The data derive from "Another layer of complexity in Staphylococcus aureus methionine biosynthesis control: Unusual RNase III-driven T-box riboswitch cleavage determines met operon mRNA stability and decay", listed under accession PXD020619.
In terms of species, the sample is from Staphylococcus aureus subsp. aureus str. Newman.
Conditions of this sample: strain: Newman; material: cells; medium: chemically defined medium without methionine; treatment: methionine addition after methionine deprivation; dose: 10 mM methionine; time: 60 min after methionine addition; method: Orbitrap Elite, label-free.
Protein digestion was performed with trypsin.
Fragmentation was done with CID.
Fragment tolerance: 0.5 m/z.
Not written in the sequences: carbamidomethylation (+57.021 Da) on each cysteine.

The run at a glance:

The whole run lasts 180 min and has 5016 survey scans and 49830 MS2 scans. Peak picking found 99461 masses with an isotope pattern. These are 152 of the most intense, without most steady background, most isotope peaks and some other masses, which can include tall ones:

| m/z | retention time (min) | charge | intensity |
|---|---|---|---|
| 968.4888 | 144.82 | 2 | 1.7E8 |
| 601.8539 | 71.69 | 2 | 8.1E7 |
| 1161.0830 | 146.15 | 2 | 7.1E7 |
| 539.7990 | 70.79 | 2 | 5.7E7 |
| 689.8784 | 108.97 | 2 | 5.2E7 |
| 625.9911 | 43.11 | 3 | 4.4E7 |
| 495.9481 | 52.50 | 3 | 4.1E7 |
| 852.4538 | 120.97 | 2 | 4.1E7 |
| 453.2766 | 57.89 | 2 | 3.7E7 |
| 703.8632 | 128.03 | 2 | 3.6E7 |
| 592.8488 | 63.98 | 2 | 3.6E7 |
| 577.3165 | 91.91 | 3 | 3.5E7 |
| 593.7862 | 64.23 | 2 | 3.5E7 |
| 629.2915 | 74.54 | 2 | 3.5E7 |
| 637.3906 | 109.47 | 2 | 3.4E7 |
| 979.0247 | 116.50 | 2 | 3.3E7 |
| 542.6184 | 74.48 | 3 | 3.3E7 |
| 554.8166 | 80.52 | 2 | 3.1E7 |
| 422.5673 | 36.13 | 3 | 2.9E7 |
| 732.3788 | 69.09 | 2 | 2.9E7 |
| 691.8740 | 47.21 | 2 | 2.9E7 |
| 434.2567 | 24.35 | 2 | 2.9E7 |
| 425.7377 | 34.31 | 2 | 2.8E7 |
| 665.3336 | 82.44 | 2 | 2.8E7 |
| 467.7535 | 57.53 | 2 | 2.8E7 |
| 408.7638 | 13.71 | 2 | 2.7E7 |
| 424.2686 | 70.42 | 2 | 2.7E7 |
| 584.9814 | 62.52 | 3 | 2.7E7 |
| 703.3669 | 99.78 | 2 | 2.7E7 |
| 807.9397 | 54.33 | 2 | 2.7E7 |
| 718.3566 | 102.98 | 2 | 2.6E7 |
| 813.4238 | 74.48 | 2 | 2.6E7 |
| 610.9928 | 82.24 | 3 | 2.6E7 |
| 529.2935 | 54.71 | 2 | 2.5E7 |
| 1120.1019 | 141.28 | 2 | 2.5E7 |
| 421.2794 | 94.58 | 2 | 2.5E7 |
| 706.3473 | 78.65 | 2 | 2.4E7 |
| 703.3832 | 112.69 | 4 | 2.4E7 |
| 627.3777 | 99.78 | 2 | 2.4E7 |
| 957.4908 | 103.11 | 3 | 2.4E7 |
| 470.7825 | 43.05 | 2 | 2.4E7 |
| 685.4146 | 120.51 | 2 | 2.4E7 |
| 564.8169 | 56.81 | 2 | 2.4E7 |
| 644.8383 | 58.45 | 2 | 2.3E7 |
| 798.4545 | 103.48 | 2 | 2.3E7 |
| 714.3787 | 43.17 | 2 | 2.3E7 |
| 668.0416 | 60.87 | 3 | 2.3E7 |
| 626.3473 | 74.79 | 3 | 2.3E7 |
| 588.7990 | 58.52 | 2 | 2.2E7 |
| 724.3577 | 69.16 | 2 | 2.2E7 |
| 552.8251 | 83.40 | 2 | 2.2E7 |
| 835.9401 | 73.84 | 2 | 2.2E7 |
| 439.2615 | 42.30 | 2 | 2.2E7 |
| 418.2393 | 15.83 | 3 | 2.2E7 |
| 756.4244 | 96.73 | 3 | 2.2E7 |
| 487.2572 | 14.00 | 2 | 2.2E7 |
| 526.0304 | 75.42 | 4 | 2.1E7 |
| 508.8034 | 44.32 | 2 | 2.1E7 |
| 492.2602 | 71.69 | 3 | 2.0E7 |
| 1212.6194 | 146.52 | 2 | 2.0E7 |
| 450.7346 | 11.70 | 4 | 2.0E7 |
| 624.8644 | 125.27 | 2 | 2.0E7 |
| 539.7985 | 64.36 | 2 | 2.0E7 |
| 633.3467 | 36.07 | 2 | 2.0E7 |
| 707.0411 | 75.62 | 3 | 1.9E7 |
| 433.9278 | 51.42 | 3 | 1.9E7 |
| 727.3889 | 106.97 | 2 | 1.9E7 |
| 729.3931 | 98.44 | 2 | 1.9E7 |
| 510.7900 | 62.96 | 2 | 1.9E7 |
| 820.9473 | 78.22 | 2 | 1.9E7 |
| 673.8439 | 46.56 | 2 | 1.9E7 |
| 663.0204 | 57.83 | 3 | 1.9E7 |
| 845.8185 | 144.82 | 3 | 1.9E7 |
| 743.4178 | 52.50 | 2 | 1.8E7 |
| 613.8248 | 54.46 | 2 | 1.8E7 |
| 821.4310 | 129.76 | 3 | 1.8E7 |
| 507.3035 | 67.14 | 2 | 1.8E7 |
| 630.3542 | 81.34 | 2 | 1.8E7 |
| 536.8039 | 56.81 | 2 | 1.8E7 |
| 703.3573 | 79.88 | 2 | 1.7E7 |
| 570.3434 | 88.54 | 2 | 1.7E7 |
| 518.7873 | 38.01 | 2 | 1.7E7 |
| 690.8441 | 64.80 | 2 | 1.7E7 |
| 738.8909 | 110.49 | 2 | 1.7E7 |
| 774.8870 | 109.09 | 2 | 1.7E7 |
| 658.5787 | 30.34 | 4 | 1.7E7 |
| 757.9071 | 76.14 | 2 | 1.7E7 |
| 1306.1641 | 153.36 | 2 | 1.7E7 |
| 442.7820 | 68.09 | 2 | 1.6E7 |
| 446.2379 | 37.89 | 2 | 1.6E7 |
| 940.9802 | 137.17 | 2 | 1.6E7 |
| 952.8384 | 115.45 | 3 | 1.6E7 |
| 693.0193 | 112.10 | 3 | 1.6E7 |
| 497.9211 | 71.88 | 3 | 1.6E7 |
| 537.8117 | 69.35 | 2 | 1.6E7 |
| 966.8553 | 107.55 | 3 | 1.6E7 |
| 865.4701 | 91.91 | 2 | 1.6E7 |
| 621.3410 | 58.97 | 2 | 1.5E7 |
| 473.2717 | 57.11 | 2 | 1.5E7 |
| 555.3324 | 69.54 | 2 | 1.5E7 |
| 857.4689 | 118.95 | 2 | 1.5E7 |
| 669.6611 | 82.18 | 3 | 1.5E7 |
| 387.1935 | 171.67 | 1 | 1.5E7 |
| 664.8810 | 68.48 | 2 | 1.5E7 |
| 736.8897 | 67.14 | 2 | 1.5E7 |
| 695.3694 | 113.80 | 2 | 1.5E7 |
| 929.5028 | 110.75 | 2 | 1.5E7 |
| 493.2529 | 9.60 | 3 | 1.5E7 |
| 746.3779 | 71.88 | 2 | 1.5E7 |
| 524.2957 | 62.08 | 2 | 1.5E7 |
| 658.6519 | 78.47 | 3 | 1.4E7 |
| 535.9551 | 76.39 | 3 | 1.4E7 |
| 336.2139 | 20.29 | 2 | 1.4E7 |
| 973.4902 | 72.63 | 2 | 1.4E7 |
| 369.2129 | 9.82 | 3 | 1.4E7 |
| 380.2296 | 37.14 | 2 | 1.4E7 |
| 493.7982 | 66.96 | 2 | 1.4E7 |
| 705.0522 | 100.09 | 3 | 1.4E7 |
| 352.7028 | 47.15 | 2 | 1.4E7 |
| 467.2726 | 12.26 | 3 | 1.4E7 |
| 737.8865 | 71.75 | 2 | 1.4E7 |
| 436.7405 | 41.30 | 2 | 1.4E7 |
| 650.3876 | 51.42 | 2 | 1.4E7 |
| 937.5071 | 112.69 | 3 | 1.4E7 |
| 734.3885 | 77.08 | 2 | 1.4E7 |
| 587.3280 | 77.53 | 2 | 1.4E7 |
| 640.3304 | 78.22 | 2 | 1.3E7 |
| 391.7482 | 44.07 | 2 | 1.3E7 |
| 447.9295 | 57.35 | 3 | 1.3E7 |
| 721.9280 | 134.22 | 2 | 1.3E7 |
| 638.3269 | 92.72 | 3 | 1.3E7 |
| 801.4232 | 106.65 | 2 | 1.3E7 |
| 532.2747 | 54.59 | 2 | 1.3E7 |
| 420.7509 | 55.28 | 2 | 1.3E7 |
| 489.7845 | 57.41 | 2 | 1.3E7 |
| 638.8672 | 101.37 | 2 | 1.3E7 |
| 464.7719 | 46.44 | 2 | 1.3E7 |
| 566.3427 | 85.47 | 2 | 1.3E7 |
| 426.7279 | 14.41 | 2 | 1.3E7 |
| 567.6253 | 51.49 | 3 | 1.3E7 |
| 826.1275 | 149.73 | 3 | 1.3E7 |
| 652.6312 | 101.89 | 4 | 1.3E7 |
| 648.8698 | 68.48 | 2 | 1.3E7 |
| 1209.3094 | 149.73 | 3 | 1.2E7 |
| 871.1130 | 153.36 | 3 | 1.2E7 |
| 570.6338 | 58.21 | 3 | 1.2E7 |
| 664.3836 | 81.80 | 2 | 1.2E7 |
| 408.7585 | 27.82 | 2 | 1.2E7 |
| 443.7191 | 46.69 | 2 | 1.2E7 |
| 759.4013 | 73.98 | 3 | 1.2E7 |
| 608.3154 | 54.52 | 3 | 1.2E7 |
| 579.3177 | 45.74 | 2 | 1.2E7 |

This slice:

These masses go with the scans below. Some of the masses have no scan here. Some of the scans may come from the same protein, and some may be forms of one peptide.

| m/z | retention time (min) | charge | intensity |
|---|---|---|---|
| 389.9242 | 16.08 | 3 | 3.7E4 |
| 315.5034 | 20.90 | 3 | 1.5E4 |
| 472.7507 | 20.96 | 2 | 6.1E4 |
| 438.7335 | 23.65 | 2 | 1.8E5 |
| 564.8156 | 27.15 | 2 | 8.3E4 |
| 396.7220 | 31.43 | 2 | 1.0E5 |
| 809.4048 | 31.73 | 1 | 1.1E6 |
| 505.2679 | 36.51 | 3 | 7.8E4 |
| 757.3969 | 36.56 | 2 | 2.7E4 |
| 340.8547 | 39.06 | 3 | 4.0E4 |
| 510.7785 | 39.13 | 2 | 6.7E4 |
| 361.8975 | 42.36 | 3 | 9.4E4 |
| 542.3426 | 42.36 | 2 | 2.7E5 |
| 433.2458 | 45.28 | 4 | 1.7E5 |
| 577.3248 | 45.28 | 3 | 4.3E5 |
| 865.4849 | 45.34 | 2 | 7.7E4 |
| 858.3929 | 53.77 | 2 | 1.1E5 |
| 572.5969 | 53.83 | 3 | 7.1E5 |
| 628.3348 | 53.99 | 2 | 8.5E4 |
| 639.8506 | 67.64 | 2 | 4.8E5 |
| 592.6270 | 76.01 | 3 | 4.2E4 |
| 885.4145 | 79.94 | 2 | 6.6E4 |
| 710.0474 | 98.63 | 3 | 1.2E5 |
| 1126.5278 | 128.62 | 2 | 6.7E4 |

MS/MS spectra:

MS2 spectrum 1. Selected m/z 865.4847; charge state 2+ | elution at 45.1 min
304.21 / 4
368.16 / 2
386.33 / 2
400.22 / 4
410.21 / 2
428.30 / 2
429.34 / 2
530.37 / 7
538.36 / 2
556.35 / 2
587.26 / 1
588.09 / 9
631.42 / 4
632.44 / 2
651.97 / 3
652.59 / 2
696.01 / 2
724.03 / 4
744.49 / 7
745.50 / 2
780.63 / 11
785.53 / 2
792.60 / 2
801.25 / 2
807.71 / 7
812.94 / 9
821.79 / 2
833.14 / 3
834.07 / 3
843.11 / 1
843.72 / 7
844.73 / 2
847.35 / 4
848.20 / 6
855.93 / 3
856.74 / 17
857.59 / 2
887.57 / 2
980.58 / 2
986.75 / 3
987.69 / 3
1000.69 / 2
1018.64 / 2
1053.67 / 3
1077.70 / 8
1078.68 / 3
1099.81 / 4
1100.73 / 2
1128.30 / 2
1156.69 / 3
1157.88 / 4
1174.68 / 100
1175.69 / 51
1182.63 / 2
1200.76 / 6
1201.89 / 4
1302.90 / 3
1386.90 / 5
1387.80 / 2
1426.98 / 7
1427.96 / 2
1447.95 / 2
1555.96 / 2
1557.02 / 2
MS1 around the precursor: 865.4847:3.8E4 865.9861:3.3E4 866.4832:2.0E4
Likeliest peptide: GIIGSKPPHVLTPEER 99%
Peak annotations: y10 1174.68; y10+i 1175.69; p-H2O²⁺ 856.74; y14²⁺ 780.63; y10²⁺ 588.09; y9 1077.70; y6 744.49; b14 1426.98; y4 530.37; b12 1200.76; b12+i 1201.89; y5 631.42; y13²⁺ 724.03; b11 1099.81; y2 304.21; y9+i 1078.68; y10-H2O 1156.69; y11 1302.90; y11²⁺ 651.97; b10 986.75; b5 428.30; b14+i 1427.96; y6+i 745.50; b6 556.35; y8 980.58; b11+i 1100.73; b9 887.57; b15 1555.96; b15+i 1557.02; y5+i 632.44

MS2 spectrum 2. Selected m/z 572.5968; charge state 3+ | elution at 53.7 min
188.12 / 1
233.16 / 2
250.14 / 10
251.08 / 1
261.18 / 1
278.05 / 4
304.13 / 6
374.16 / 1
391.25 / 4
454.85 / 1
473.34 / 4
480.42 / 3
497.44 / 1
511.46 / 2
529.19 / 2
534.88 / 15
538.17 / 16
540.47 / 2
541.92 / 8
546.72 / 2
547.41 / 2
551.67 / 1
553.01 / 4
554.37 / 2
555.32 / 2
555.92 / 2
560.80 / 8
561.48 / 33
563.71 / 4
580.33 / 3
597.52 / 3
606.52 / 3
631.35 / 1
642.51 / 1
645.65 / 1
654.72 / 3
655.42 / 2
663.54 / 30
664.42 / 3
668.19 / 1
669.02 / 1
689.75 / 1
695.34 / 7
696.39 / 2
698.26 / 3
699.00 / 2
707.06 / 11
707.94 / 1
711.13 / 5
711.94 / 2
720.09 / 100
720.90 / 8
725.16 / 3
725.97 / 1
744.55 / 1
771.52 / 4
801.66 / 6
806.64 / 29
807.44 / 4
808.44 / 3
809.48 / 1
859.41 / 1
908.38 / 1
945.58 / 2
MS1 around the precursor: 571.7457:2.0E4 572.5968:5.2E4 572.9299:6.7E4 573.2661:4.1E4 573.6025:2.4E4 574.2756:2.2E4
Likeliest peptide: NYLNEHHIDFEER 99%
Peak annotations: y11²⁺ 720.09; y10²⁺ 663.54; y12³⁺ 534.88; b11²⁺ 707.06; a2 250.14; y8²⁺ 541.92; y5 695.34; y12²⁺ 801.66; y2 304.13; b2 278.05; b3 391.25; y7²⁺ 473.34; y4 580.33; y9²⁺ 606.52; b8²⁺ 511.46; y5+i 696.39

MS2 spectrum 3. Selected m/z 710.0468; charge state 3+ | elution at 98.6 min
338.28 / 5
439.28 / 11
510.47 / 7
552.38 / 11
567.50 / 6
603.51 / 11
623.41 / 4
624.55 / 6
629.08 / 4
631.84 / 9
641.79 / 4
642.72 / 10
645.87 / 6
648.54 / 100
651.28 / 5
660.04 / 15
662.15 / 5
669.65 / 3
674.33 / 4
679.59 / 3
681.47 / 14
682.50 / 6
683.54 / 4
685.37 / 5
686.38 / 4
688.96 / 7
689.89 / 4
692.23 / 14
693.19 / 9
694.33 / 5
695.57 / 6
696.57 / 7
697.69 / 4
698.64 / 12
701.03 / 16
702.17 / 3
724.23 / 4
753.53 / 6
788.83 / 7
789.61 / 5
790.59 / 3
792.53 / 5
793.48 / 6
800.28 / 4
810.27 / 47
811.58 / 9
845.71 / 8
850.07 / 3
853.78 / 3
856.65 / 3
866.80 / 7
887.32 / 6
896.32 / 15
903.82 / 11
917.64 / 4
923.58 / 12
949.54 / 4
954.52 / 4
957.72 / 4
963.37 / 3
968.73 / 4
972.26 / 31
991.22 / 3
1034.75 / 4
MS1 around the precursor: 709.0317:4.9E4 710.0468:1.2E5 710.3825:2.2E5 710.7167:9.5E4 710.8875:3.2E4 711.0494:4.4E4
Likeliest peptide: ANPNIIKDPELIEEITYR 99%
Peak annotations: y16³⁺ 648.54; y13²⁺ 810.27; y16²⁺ 972.26; b16²⁺ 896.32; b12²⁺ 660.04; y5 681.47; y7 923.58; b11²⁺ 603.51; y4 552.38; y3 439.28; y10²⁺ 631.84; b15²⁺ 845.71; y6-NH3 793.48; y5+i 682.50; y12²⁺ 753.53; y2 338.28; b6 623.41

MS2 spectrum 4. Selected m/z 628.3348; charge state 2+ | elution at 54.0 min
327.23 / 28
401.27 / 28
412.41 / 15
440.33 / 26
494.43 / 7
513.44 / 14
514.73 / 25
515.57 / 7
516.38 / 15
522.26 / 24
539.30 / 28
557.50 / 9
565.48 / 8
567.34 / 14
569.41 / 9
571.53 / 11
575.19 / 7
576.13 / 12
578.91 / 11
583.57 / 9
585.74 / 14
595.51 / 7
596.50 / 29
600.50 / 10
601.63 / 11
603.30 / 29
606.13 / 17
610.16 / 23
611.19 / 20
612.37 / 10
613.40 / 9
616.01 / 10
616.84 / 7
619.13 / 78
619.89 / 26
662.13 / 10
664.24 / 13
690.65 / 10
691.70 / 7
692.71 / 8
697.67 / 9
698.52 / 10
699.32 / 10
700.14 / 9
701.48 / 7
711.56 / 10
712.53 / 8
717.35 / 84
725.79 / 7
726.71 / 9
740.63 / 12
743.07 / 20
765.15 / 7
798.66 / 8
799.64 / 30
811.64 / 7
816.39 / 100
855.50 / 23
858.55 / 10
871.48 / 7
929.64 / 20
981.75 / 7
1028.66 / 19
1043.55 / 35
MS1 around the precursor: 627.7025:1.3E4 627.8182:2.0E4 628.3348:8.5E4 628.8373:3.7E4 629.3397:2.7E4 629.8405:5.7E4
Likeliest peptide: VLNIVNSDPER 99%
Peak annotations: y7 816.39; y6 717.35; p-H2O²⁺ 619.13; y9 1043.55; y5 603.30; b3 327.23; b5 539.30; y3 401.27; b4 440.33; b8 855.50; y8 929.64; y4 516.38; a4 412.41; y10²⁺ 578.91

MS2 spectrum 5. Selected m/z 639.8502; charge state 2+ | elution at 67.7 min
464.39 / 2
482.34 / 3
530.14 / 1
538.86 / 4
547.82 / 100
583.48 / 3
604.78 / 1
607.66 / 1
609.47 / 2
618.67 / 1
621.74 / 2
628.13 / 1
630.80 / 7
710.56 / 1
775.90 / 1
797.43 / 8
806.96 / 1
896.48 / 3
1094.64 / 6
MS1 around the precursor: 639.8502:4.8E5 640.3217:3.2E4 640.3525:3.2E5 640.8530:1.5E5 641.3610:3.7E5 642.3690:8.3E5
Likeliest peptide: IAPTVSTDTVFK 99%
Peak annotations: y10²⁺ 547.82; y7 797.43; p-H2O²⁺ 630.80; y10 1094.64; y10-H2O²⁺ 538.86; y11²⁺ 583.48; b5 482.34; y8 896.48; b5-H2O 464.39

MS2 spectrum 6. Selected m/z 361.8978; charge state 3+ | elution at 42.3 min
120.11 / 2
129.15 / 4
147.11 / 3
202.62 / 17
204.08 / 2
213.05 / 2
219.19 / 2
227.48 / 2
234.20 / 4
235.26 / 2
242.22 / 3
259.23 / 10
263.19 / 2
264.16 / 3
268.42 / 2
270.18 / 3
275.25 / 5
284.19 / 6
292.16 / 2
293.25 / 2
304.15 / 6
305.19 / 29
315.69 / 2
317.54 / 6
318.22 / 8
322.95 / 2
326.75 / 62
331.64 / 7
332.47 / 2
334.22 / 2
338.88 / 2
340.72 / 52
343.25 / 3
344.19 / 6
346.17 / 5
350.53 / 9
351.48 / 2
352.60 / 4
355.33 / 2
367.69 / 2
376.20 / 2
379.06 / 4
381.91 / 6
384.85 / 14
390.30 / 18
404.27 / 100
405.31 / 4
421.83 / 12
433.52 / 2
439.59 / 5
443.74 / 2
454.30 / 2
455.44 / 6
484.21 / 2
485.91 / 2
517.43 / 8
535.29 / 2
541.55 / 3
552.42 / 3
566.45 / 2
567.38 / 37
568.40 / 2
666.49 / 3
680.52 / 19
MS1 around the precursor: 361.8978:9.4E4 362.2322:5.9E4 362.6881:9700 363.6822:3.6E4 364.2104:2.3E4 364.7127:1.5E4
Likeliest peptide: LKPDLIVASK 99%
Peak annotations: y4 404.27; b6²⁺ 340.72; b5 567.38; y3 305.19; b6 680.52; b7²⁺ 390.30; y4²⁺ 202.62; y8²⁺ 421.83; y5²⁺ 259.23; y5 517.43; b5²⁺ 284.19; y1-H2O 129.15; y2 234.20; y4+i 405.31; b2 242.22; y1 147.11; b4 454.30; b5+i 568.40

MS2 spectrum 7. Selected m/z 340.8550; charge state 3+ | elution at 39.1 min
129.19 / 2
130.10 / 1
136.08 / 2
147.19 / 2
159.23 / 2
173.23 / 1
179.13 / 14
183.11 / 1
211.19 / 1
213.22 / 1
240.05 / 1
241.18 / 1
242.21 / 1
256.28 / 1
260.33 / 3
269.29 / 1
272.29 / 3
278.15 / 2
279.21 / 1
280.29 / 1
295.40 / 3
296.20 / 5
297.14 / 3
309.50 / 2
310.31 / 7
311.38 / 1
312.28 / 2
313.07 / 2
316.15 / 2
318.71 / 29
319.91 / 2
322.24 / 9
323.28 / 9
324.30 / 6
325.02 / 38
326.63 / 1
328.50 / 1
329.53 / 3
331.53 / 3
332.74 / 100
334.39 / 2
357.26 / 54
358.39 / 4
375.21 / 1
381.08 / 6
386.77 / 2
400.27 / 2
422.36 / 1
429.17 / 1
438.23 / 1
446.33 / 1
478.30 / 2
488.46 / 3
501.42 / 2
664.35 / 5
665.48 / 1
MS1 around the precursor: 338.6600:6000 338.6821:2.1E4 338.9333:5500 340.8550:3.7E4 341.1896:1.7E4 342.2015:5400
Likeliest peptide: YKDAWPLK 99%
Peak annotations: b5²⁺ 332.74; y3 357.26; y3²⁺ 179.13; b5 664.35; y3+i 358.39; y4²⁺ 272.29; y2 260.33; y1-H2O 129.19; b5+i 665.48

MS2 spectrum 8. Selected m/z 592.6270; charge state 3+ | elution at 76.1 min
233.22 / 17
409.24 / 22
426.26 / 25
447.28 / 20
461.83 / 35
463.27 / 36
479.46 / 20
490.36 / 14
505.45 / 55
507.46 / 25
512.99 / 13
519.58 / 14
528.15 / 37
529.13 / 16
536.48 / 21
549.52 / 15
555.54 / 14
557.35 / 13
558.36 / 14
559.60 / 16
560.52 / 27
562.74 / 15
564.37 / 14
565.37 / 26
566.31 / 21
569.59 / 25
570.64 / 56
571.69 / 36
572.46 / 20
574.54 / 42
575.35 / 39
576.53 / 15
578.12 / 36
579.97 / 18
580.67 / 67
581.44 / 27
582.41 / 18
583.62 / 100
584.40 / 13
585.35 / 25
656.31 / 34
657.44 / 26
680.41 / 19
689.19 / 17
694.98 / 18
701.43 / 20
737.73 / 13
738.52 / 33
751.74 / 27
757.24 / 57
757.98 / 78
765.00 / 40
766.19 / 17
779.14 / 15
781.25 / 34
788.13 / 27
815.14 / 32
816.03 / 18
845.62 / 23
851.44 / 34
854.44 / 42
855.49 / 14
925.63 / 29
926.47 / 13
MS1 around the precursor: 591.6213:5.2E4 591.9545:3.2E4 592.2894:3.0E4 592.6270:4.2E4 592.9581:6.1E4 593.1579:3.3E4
Likeliest peptide: HLTDVN[Deamidated]GIAGYEMQVK 90%
Peak annotations: y4 505.45; y7 854.44; y8²⁺ 463.27; b9²⁺ 461.83; b8 851.44; b7 738.52; y8 925.63; b8²⁺ 426.26; y7+i 855.49; b10²⁺ 490.36; y8+i 926.47

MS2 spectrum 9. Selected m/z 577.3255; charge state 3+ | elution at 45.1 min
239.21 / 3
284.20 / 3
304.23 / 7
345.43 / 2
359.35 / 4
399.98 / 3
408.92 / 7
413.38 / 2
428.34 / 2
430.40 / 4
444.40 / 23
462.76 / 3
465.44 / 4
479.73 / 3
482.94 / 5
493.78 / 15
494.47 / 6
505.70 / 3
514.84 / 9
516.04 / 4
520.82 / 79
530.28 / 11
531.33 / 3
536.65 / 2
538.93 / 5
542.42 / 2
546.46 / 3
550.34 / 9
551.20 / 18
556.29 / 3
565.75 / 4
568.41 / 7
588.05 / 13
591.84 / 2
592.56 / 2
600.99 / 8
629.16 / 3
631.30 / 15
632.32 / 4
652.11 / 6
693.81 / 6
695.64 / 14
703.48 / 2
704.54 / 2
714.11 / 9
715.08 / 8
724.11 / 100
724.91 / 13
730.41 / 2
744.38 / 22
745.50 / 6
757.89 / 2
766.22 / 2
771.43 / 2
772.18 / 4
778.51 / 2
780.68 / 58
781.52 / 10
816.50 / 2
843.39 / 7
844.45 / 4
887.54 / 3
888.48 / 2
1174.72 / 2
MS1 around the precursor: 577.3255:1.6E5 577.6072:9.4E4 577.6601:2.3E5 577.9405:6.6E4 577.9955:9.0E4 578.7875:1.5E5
The same neutral mass as scan 1, in a different charge state and at about the same time. Recurring here: that scan's y4, y5, y6, y10, y10²⁺, y11²⁺, y13²⁺ and y14²⁺.
Likeliest peptide: GIIGSKPPHVLTPEER 99%
Peak annotations: y13²⁺ 724.11; y14³⁺ 520.82; y14²⁺ 780.68; b9²⁺ 444.40; y6 744.38; y5 631.30; b10²⁺ 493.78; y12²⁺ 695.64; y10²⁺ 588.05; y4 530.28; b11²⁺ 550.34; b14²⁺ 714.11; b12²⁺ 600.99; y7 843.39; y2 304.23; y6+i 745.50; y11²⁺ 652.11; y7+i 844.45; y5+i 632.32; b3 284.20; b9 887.54; y4+i 531.33; b6 556.29; b15²⁺ 778.51; y10 1174.72; b9+i 888.48; b5 428.34

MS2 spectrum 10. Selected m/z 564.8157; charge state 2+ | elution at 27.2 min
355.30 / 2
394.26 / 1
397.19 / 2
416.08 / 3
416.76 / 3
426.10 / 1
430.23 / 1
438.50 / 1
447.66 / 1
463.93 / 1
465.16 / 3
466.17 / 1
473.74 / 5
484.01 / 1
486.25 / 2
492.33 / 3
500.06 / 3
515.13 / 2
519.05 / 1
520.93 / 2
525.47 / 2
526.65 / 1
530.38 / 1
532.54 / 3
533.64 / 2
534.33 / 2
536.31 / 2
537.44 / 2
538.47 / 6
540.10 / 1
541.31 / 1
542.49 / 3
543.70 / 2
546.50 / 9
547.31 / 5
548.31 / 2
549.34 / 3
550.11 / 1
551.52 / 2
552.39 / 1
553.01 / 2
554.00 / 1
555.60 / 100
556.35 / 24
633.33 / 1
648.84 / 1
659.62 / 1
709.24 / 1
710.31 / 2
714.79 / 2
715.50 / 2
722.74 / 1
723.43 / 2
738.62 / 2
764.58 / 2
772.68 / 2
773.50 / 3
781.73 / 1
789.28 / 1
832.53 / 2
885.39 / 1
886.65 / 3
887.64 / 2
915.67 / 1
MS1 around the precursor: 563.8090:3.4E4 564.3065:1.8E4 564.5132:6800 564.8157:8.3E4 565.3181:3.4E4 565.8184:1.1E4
Likeliest peptide: no confident match

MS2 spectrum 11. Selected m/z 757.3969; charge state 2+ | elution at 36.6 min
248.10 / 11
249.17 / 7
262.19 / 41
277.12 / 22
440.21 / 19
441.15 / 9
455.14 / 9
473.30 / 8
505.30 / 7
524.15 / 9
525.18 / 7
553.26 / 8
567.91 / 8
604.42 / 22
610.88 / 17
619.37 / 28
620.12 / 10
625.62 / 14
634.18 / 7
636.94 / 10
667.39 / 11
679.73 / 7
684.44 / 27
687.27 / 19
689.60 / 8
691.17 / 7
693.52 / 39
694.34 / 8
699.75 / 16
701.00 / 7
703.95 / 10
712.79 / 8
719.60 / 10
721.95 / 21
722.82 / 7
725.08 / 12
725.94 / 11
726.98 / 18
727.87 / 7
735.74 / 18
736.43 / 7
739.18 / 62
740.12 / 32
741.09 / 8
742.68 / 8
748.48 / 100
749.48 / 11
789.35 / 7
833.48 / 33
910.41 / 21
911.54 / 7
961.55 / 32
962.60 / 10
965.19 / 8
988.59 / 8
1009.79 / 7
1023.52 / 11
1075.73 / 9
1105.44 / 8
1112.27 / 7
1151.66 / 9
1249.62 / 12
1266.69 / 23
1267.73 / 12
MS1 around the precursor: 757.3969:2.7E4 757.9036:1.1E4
Likeliest peptide: FEYIKNDLKDTK 99%
Peak annotations: p-H2O²⁺ 748.48; y7 833.48; y8 961.55; y10²⁺ 619.37; b10 1266.69; b2 277.12; y5 604.42; b7 910.41; b3 440.21; b10+i 1267.73; b10-NH3 1249.62; b8 1023.52; y2 248.10; y8+i 962.60; b9 1151.66; y4-H2O 473.30; b4 553.26; b7+i 911.54

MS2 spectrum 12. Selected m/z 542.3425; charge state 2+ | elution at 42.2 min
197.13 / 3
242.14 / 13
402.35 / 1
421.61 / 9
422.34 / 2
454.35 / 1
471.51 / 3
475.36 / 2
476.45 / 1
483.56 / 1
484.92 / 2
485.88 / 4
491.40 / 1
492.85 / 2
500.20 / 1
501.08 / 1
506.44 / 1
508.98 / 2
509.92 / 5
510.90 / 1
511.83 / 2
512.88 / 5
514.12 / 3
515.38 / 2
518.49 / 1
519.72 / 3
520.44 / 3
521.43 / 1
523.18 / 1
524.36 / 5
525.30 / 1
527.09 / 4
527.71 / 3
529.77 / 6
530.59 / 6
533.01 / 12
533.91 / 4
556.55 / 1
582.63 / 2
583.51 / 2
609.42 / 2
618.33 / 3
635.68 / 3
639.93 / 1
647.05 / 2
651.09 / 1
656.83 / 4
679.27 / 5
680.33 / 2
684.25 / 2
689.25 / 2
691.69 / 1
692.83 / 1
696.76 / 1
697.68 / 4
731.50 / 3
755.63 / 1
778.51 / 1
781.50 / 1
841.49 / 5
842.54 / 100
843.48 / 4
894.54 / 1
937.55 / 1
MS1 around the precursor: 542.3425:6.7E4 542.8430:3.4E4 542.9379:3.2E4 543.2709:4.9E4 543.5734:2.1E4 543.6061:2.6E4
Likeliest peptide: LKPDLIVASK 90%
Peak annotations: y8 842.54; b2 242.14; p-H2O²⁺ 533.01; y8²⁺ 421.61; y8+i 843.48; y9²⁺ 485.88

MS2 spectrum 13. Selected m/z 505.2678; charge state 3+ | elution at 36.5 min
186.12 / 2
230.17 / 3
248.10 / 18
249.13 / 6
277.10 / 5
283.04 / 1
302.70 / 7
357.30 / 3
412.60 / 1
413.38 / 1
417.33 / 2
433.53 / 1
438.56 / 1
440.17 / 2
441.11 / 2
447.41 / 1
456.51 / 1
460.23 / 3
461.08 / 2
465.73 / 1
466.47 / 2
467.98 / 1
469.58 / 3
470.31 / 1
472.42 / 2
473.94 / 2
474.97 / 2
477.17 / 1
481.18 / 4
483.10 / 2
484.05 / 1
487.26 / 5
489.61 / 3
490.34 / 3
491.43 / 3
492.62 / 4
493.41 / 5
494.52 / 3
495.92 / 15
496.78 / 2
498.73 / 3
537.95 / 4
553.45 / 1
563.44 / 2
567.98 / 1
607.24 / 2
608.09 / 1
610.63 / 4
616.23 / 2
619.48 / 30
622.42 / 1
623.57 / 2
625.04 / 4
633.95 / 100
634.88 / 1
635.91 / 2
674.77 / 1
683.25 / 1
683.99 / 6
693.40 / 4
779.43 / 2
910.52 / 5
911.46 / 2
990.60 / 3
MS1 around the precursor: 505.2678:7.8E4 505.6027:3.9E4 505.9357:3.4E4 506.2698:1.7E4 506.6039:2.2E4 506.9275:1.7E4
Same neutral mass as scan 11, in a different charge state and at about the same time. Shared peaks include scan 11's b2, b7, y2 and y10²⁺.
Likeliest peptide: FEYIKNDLKDTK 99%
Peak annotations: b10²⁺ 633.95; y10²⁺ 619.48; y2 248.10; y5²⁺ 302.70; y11²⁺ 683.99; b2 277.10; b7 910.52; y8²⁺ 481.18; y9²⁺ 537.95; y2-H2O 230.17; b7+i 911.46

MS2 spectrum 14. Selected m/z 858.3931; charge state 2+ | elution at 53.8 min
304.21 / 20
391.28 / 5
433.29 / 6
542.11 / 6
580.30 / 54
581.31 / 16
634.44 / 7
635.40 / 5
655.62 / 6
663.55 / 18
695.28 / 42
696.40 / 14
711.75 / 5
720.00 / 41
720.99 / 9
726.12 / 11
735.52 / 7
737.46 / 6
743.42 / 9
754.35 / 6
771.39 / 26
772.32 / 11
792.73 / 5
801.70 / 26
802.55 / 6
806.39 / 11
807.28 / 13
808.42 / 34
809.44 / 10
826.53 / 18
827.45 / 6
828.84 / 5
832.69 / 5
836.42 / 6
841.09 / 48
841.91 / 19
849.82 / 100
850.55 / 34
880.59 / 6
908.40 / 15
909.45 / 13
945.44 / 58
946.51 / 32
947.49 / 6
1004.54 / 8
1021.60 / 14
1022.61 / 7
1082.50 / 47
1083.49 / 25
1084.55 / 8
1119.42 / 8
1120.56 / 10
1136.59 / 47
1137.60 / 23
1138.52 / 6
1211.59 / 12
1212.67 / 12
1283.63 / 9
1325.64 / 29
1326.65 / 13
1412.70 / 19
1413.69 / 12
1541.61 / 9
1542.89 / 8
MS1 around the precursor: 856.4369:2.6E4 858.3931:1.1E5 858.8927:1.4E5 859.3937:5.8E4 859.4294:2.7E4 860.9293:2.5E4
The same neutral mass as scan 2, in a different charge state and at about the same time. The peaks in common include scan 2's b3, y2, y4, y5, y10²⁺, y11²⁺ and y12²⁺.
Likeliest peptide: NYLNEHHIDFEER 99%
Peak annotations: p-H2O²⁺ 849.82; y7 945.44; y4 580.30; b9 1136.59; y8 1082.50; y5 695.28; y11²⁺ 720.00; y6 808.42; y7+i 946.51; y10 1325.64; y12²⁺ 801.70; b6 771.39; y8+i 1083.49; b9+i 1137.60; y2 304.21; b11 1412.70; y10²⁺ 663.55; y4+i 581.31; b7 908.40; y5+i 696.40; b8 1021.60; y10+i 1326.65; y9 1211.59; b11+i 1413.69; b6+i 772.32; y6+i 809.44; b12 1541.61; a6 743.42; b10 1283.63; b8-NH3 1004.54; b5 634.44; b8+i 1022.61; y3 433.29; b6-NH3 754.35; a7 880.59; b3 391.28

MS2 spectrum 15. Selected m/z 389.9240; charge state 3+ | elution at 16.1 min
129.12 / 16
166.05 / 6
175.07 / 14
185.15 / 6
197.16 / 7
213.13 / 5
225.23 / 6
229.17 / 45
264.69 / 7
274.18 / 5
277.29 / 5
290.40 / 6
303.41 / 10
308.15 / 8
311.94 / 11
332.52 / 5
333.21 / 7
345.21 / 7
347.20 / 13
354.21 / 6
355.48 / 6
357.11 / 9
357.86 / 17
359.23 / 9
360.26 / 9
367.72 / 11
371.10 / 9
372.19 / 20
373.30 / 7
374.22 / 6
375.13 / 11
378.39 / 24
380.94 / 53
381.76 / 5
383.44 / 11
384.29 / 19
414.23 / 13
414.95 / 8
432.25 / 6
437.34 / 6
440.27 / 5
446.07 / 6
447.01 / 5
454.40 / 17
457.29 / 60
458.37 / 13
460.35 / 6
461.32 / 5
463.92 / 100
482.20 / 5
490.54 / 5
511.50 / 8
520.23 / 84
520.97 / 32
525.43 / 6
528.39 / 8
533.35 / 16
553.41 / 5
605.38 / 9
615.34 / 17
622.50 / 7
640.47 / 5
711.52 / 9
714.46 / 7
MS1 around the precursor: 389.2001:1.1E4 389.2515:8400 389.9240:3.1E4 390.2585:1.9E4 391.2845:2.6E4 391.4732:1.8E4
Likeliest peptide: KIVIVSAPGKR 99%
Peak annotations: y9²⁺ 463.92; y10²⁺ 520.23; y4 457.29; y4²⁺ 229.17; p-H2O³⁺ 384.29; y7²⁺ 357.86; y6 615.34; b4 454.40; y1 175.07; b7-H2O²⁺ or y10³⁺ 347.20; y8²⁺ 414.23; y4+i 458.37; b6-H2O²⁺ 311.94; y3 360.26; b7 711.52; y10-H2O²⁺ 511.50; y6²⁺ 308.15; y5 528.39; y5²⁺ 264.69; y7 714.46; b4-NH3 437.34; b6 640.47; b5 553.41; y4-NH3 440.27; b5²⁺ 277.29

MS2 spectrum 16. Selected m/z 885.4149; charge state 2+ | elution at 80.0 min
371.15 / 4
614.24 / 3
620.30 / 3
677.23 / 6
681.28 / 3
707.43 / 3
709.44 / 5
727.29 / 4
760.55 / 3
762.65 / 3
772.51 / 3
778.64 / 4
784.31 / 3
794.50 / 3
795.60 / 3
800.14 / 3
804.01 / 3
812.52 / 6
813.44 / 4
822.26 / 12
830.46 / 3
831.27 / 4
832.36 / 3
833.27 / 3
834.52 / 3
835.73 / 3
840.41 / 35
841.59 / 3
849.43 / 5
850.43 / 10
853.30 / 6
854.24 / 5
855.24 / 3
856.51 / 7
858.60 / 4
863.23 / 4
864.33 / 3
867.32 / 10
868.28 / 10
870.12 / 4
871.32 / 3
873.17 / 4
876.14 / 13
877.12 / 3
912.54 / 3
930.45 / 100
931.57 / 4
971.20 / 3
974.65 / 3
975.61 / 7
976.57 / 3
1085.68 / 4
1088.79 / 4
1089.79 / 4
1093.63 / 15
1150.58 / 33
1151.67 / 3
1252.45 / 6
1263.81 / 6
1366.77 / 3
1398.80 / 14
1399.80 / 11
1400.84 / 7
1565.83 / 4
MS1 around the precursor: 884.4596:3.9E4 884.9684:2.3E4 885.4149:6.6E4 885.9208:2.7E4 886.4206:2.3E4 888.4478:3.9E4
Likeliest peptide: LYDDLGYPTNENDLK 90%
Peak annotations: y8 930.45; b7 840.41; y10 1150.58; y9 1093.63; p-H2O²⁺ 876.14; b7-H2O 822.26; b6 677.23; y8+i 931.57; b5 620.30; b7+i 841.59; y10+i 1151.67; y8-H2O 912.54

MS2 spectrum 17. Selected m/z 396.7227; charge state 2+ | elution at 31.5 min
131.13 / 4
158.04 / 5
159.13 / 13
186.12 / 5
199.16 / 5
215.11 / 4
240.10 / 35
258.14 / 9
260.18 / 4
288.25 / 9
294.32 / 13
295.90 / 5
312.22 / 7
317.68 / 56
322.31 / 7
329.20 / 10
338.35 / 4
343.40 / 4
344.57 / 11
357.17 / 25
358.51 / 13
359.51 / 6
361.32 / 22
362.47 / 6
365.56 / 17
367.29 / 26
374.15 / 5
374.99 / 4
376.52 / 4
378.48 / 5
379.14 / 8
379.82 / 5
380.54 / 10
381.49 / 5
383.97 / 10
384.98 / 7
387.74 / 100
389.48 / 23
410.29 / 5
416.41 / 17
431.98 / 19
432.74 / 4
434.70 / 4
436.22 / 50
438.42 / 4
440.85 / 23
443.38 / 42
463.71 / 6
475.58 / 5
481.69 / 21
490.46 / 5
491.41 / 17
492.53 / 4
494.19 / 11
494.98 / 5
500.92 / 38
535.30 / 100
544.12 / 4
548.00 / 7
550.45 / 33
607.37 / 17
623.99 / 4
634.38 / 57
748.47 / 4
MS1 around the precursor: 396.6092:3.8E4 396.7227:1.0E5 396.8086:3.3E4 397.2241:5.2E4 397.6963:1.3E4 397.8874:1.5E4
Likeliest peptide: ASVVNFR 98%
Peak annotations: p-H2O²⁺ 387.74; y4 535.30; y5 634.38; y5²⁺ 317.68; y3 436.22; b3-H2O 240.10; b4 357.17; y6²⁺ 361.32; b2 159.13; a4 329.20; b3 258.14; y2 322.31; y1-NH3 158.04; a2 131.13

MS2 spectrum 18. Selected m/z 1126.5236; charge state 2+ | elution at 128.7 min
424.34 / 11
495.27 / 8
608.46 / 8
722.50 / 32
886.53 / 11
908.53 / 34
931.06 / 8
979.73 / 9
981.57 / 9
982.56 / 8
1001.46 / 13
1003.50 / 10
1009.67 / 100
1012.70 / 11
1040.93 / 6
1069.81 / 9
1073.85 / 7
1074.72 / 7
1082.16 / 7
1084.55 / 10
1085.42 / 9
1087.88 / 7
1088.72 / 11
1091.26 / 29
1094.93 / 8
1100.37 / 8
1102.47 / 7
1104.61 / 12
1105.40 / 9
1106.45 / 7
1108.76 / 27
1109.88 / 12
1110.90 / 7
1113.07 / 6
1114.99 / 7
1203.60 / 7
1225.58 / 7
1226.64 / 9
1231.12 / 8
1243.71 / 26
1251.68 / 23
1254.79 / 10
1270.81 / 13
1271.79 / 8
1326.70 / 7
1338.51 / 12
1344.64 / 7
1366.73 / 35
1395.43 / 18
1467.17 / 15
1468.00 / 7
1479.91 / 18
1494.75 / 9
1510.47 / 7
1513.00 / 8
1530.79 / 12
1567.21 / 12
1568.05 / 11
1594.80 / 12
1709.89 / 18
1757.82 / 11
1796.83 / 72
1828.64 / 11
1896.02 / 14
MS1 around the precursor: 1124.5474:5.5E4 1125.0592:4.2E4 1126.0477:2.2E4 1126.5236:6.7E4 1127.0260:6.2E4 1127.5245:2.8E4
Likeliest peptide: NNQVSDDLDEITWNLAGGYK 99%
Peak annotations: y9 1009.67; y16 1796.83; y12 1366.73; y8 908.53; y7 722.50; b11 1243.71; y11 1251.68; y15 1709.89; y13 1479.91; y17 1896.02; b9 1001.46; b13 1530.79; y10-H2O 1104.61; y14 1594.80; y4 424.34; y18²⁺ 1012.70; b8 886.53; b15 1757.82; b11-NH3 1226.64; y19²⁺ 1069.81; y5 495.27; y6 608.46; a10 1102.47; b12 1344.64; b11-H2O 1225.58; b12-H2O 1326.70

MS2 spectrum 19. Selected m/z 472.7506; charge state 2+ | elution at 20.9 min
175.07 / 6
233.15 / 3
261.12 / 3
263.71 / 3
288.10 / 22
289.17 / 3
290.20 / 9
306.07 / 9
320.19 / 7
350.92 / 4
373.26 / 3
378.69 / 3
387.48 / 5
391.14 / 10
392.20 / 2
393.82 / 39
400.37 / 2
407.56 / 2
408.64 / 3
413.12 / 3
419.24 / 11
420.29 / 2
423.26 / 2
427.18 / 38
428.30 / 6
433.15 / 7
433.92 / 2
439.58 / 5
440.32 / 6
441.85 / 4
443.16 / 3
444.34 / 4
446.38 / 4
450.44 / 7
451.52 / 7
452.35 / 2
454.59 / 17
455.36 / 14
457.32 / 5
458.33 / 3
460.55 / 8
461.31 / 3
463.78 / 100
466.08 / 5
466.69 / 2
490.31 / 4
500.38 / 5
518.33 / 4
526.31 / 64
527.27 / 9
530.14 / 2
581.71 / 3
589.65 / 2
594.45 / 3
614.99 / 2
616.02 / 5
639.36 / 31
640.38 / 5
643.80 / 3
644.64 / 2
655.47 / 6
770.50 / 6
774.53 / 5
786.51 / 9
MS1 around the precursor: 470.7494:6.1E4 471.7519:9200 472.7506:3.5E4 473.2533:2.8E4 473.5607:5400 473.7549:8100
Likeliest peptide: GTFIVHDR 99%
Peak annotations: p-H2O²⁺ 463.78; y4 526.31; y6²⁺ 393.82; y3 427.18; y5 639.36; b3-H2O 288.10; b4 419.24; y4+i 527.27; y6 786.51; b3 306.07; y2 290.20; b7 770.50; y3+i 428.30; b6 655.47; y1 175.07; y5+i 640.38; b5-H2O 500.38; b5 518.33; b4+i 420.29

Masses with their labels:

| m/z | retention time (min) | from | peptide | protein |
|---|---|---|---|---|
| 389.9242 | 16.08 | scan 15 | KIVIVSAPGKR | thrA |
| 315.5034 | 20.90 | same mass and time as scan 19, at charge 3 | GTFIVHDR | thrA |
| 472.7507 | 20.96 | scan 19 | GTFIVHDR | thrA |
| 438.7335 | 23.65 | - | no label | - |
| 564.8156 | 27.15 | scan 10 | no label | - |
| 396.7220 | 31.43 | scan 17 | ASVVNFR | sirA |
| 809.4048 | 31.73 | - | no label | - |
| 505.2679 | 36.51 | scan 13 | FEYIKNDLKDTK | sirA |
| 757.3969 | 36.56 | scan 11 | FEYIKNDLKDTK | sirA |
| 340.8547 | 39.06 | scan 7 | YKDAWPLK | sirA |
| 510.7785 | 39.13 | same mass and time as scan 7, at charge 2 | YKDAWPLK | sirA |
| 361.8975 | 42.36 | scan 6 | LKPDLIVASK | sirA |
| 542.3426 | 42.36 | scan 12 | LKPDLIVASK | sirA |
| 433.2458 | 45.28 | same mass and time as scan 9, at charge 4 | GIIGSKPPHVLTPEER | Glutamyl-aminopeptidase (A0A0H3KEZ7) |
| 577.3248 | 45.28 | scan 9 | GIIGSKPPHVLTPEER | Glutamyl-aminopeptidase (A0A0H3KEZ7) |
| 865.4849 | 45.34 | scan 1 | GIIGSKPPHVLTPEER | Glutamyl-aminopeptidase (A0A0H3KEZ7) |
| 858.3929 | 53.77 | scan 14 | NYLNEHHIDFEER | nrdH |
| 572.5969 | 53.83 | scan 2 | NYLNEHHIDFEER | nrdH |
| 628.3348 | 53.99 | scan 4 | VLNIVNSDPER | thrA |
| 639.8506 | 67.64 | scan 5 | IAPTVSTDTVFK | sirA |
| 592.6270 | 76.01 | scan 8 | HLTDVN[Deamidated]GIAGYEMQVK | Glutamyl-aminopeptidase (A0A0H3KEZ7) |
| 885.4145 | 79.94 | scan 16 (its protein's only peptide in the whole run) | LYDDLGYPTNENDLK | Acetyltransferase, GNAT family protein (A0A0H3KHU0) (rests on one peptide) |
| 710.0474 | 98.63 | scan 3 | ANPNIIKDPELIEEITYR | thrA |
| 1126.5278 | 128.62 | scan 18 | NNQVSDDLDEITWNLAGGYK | sirA |

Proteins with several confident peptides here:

- Scans 1, 8 and 9: 2 peptides of Glutamyl-aminopeptidase (NWMN_2354, A0A0H3KEZ7). These scans cover residues 10-25 and 112-127 of its 358 residues.
- Scans 3, 4, 15 and 19: 4 peptides of Aspartokinase (thrA, A0A0H3KCK0). These scans cover residues 24-45, 231-248 and 288-295 of its 464 residues.
- Scans 5, 6, 7, 11, 12, 13, 17 and 18: 6 peptides of Siderophore compound ABC transporter binding protein (sirA, A0A0H3K629). These scans cover residues 87-98, 114-123, 136-147, 187-201 and 291-310 of its 330 residues.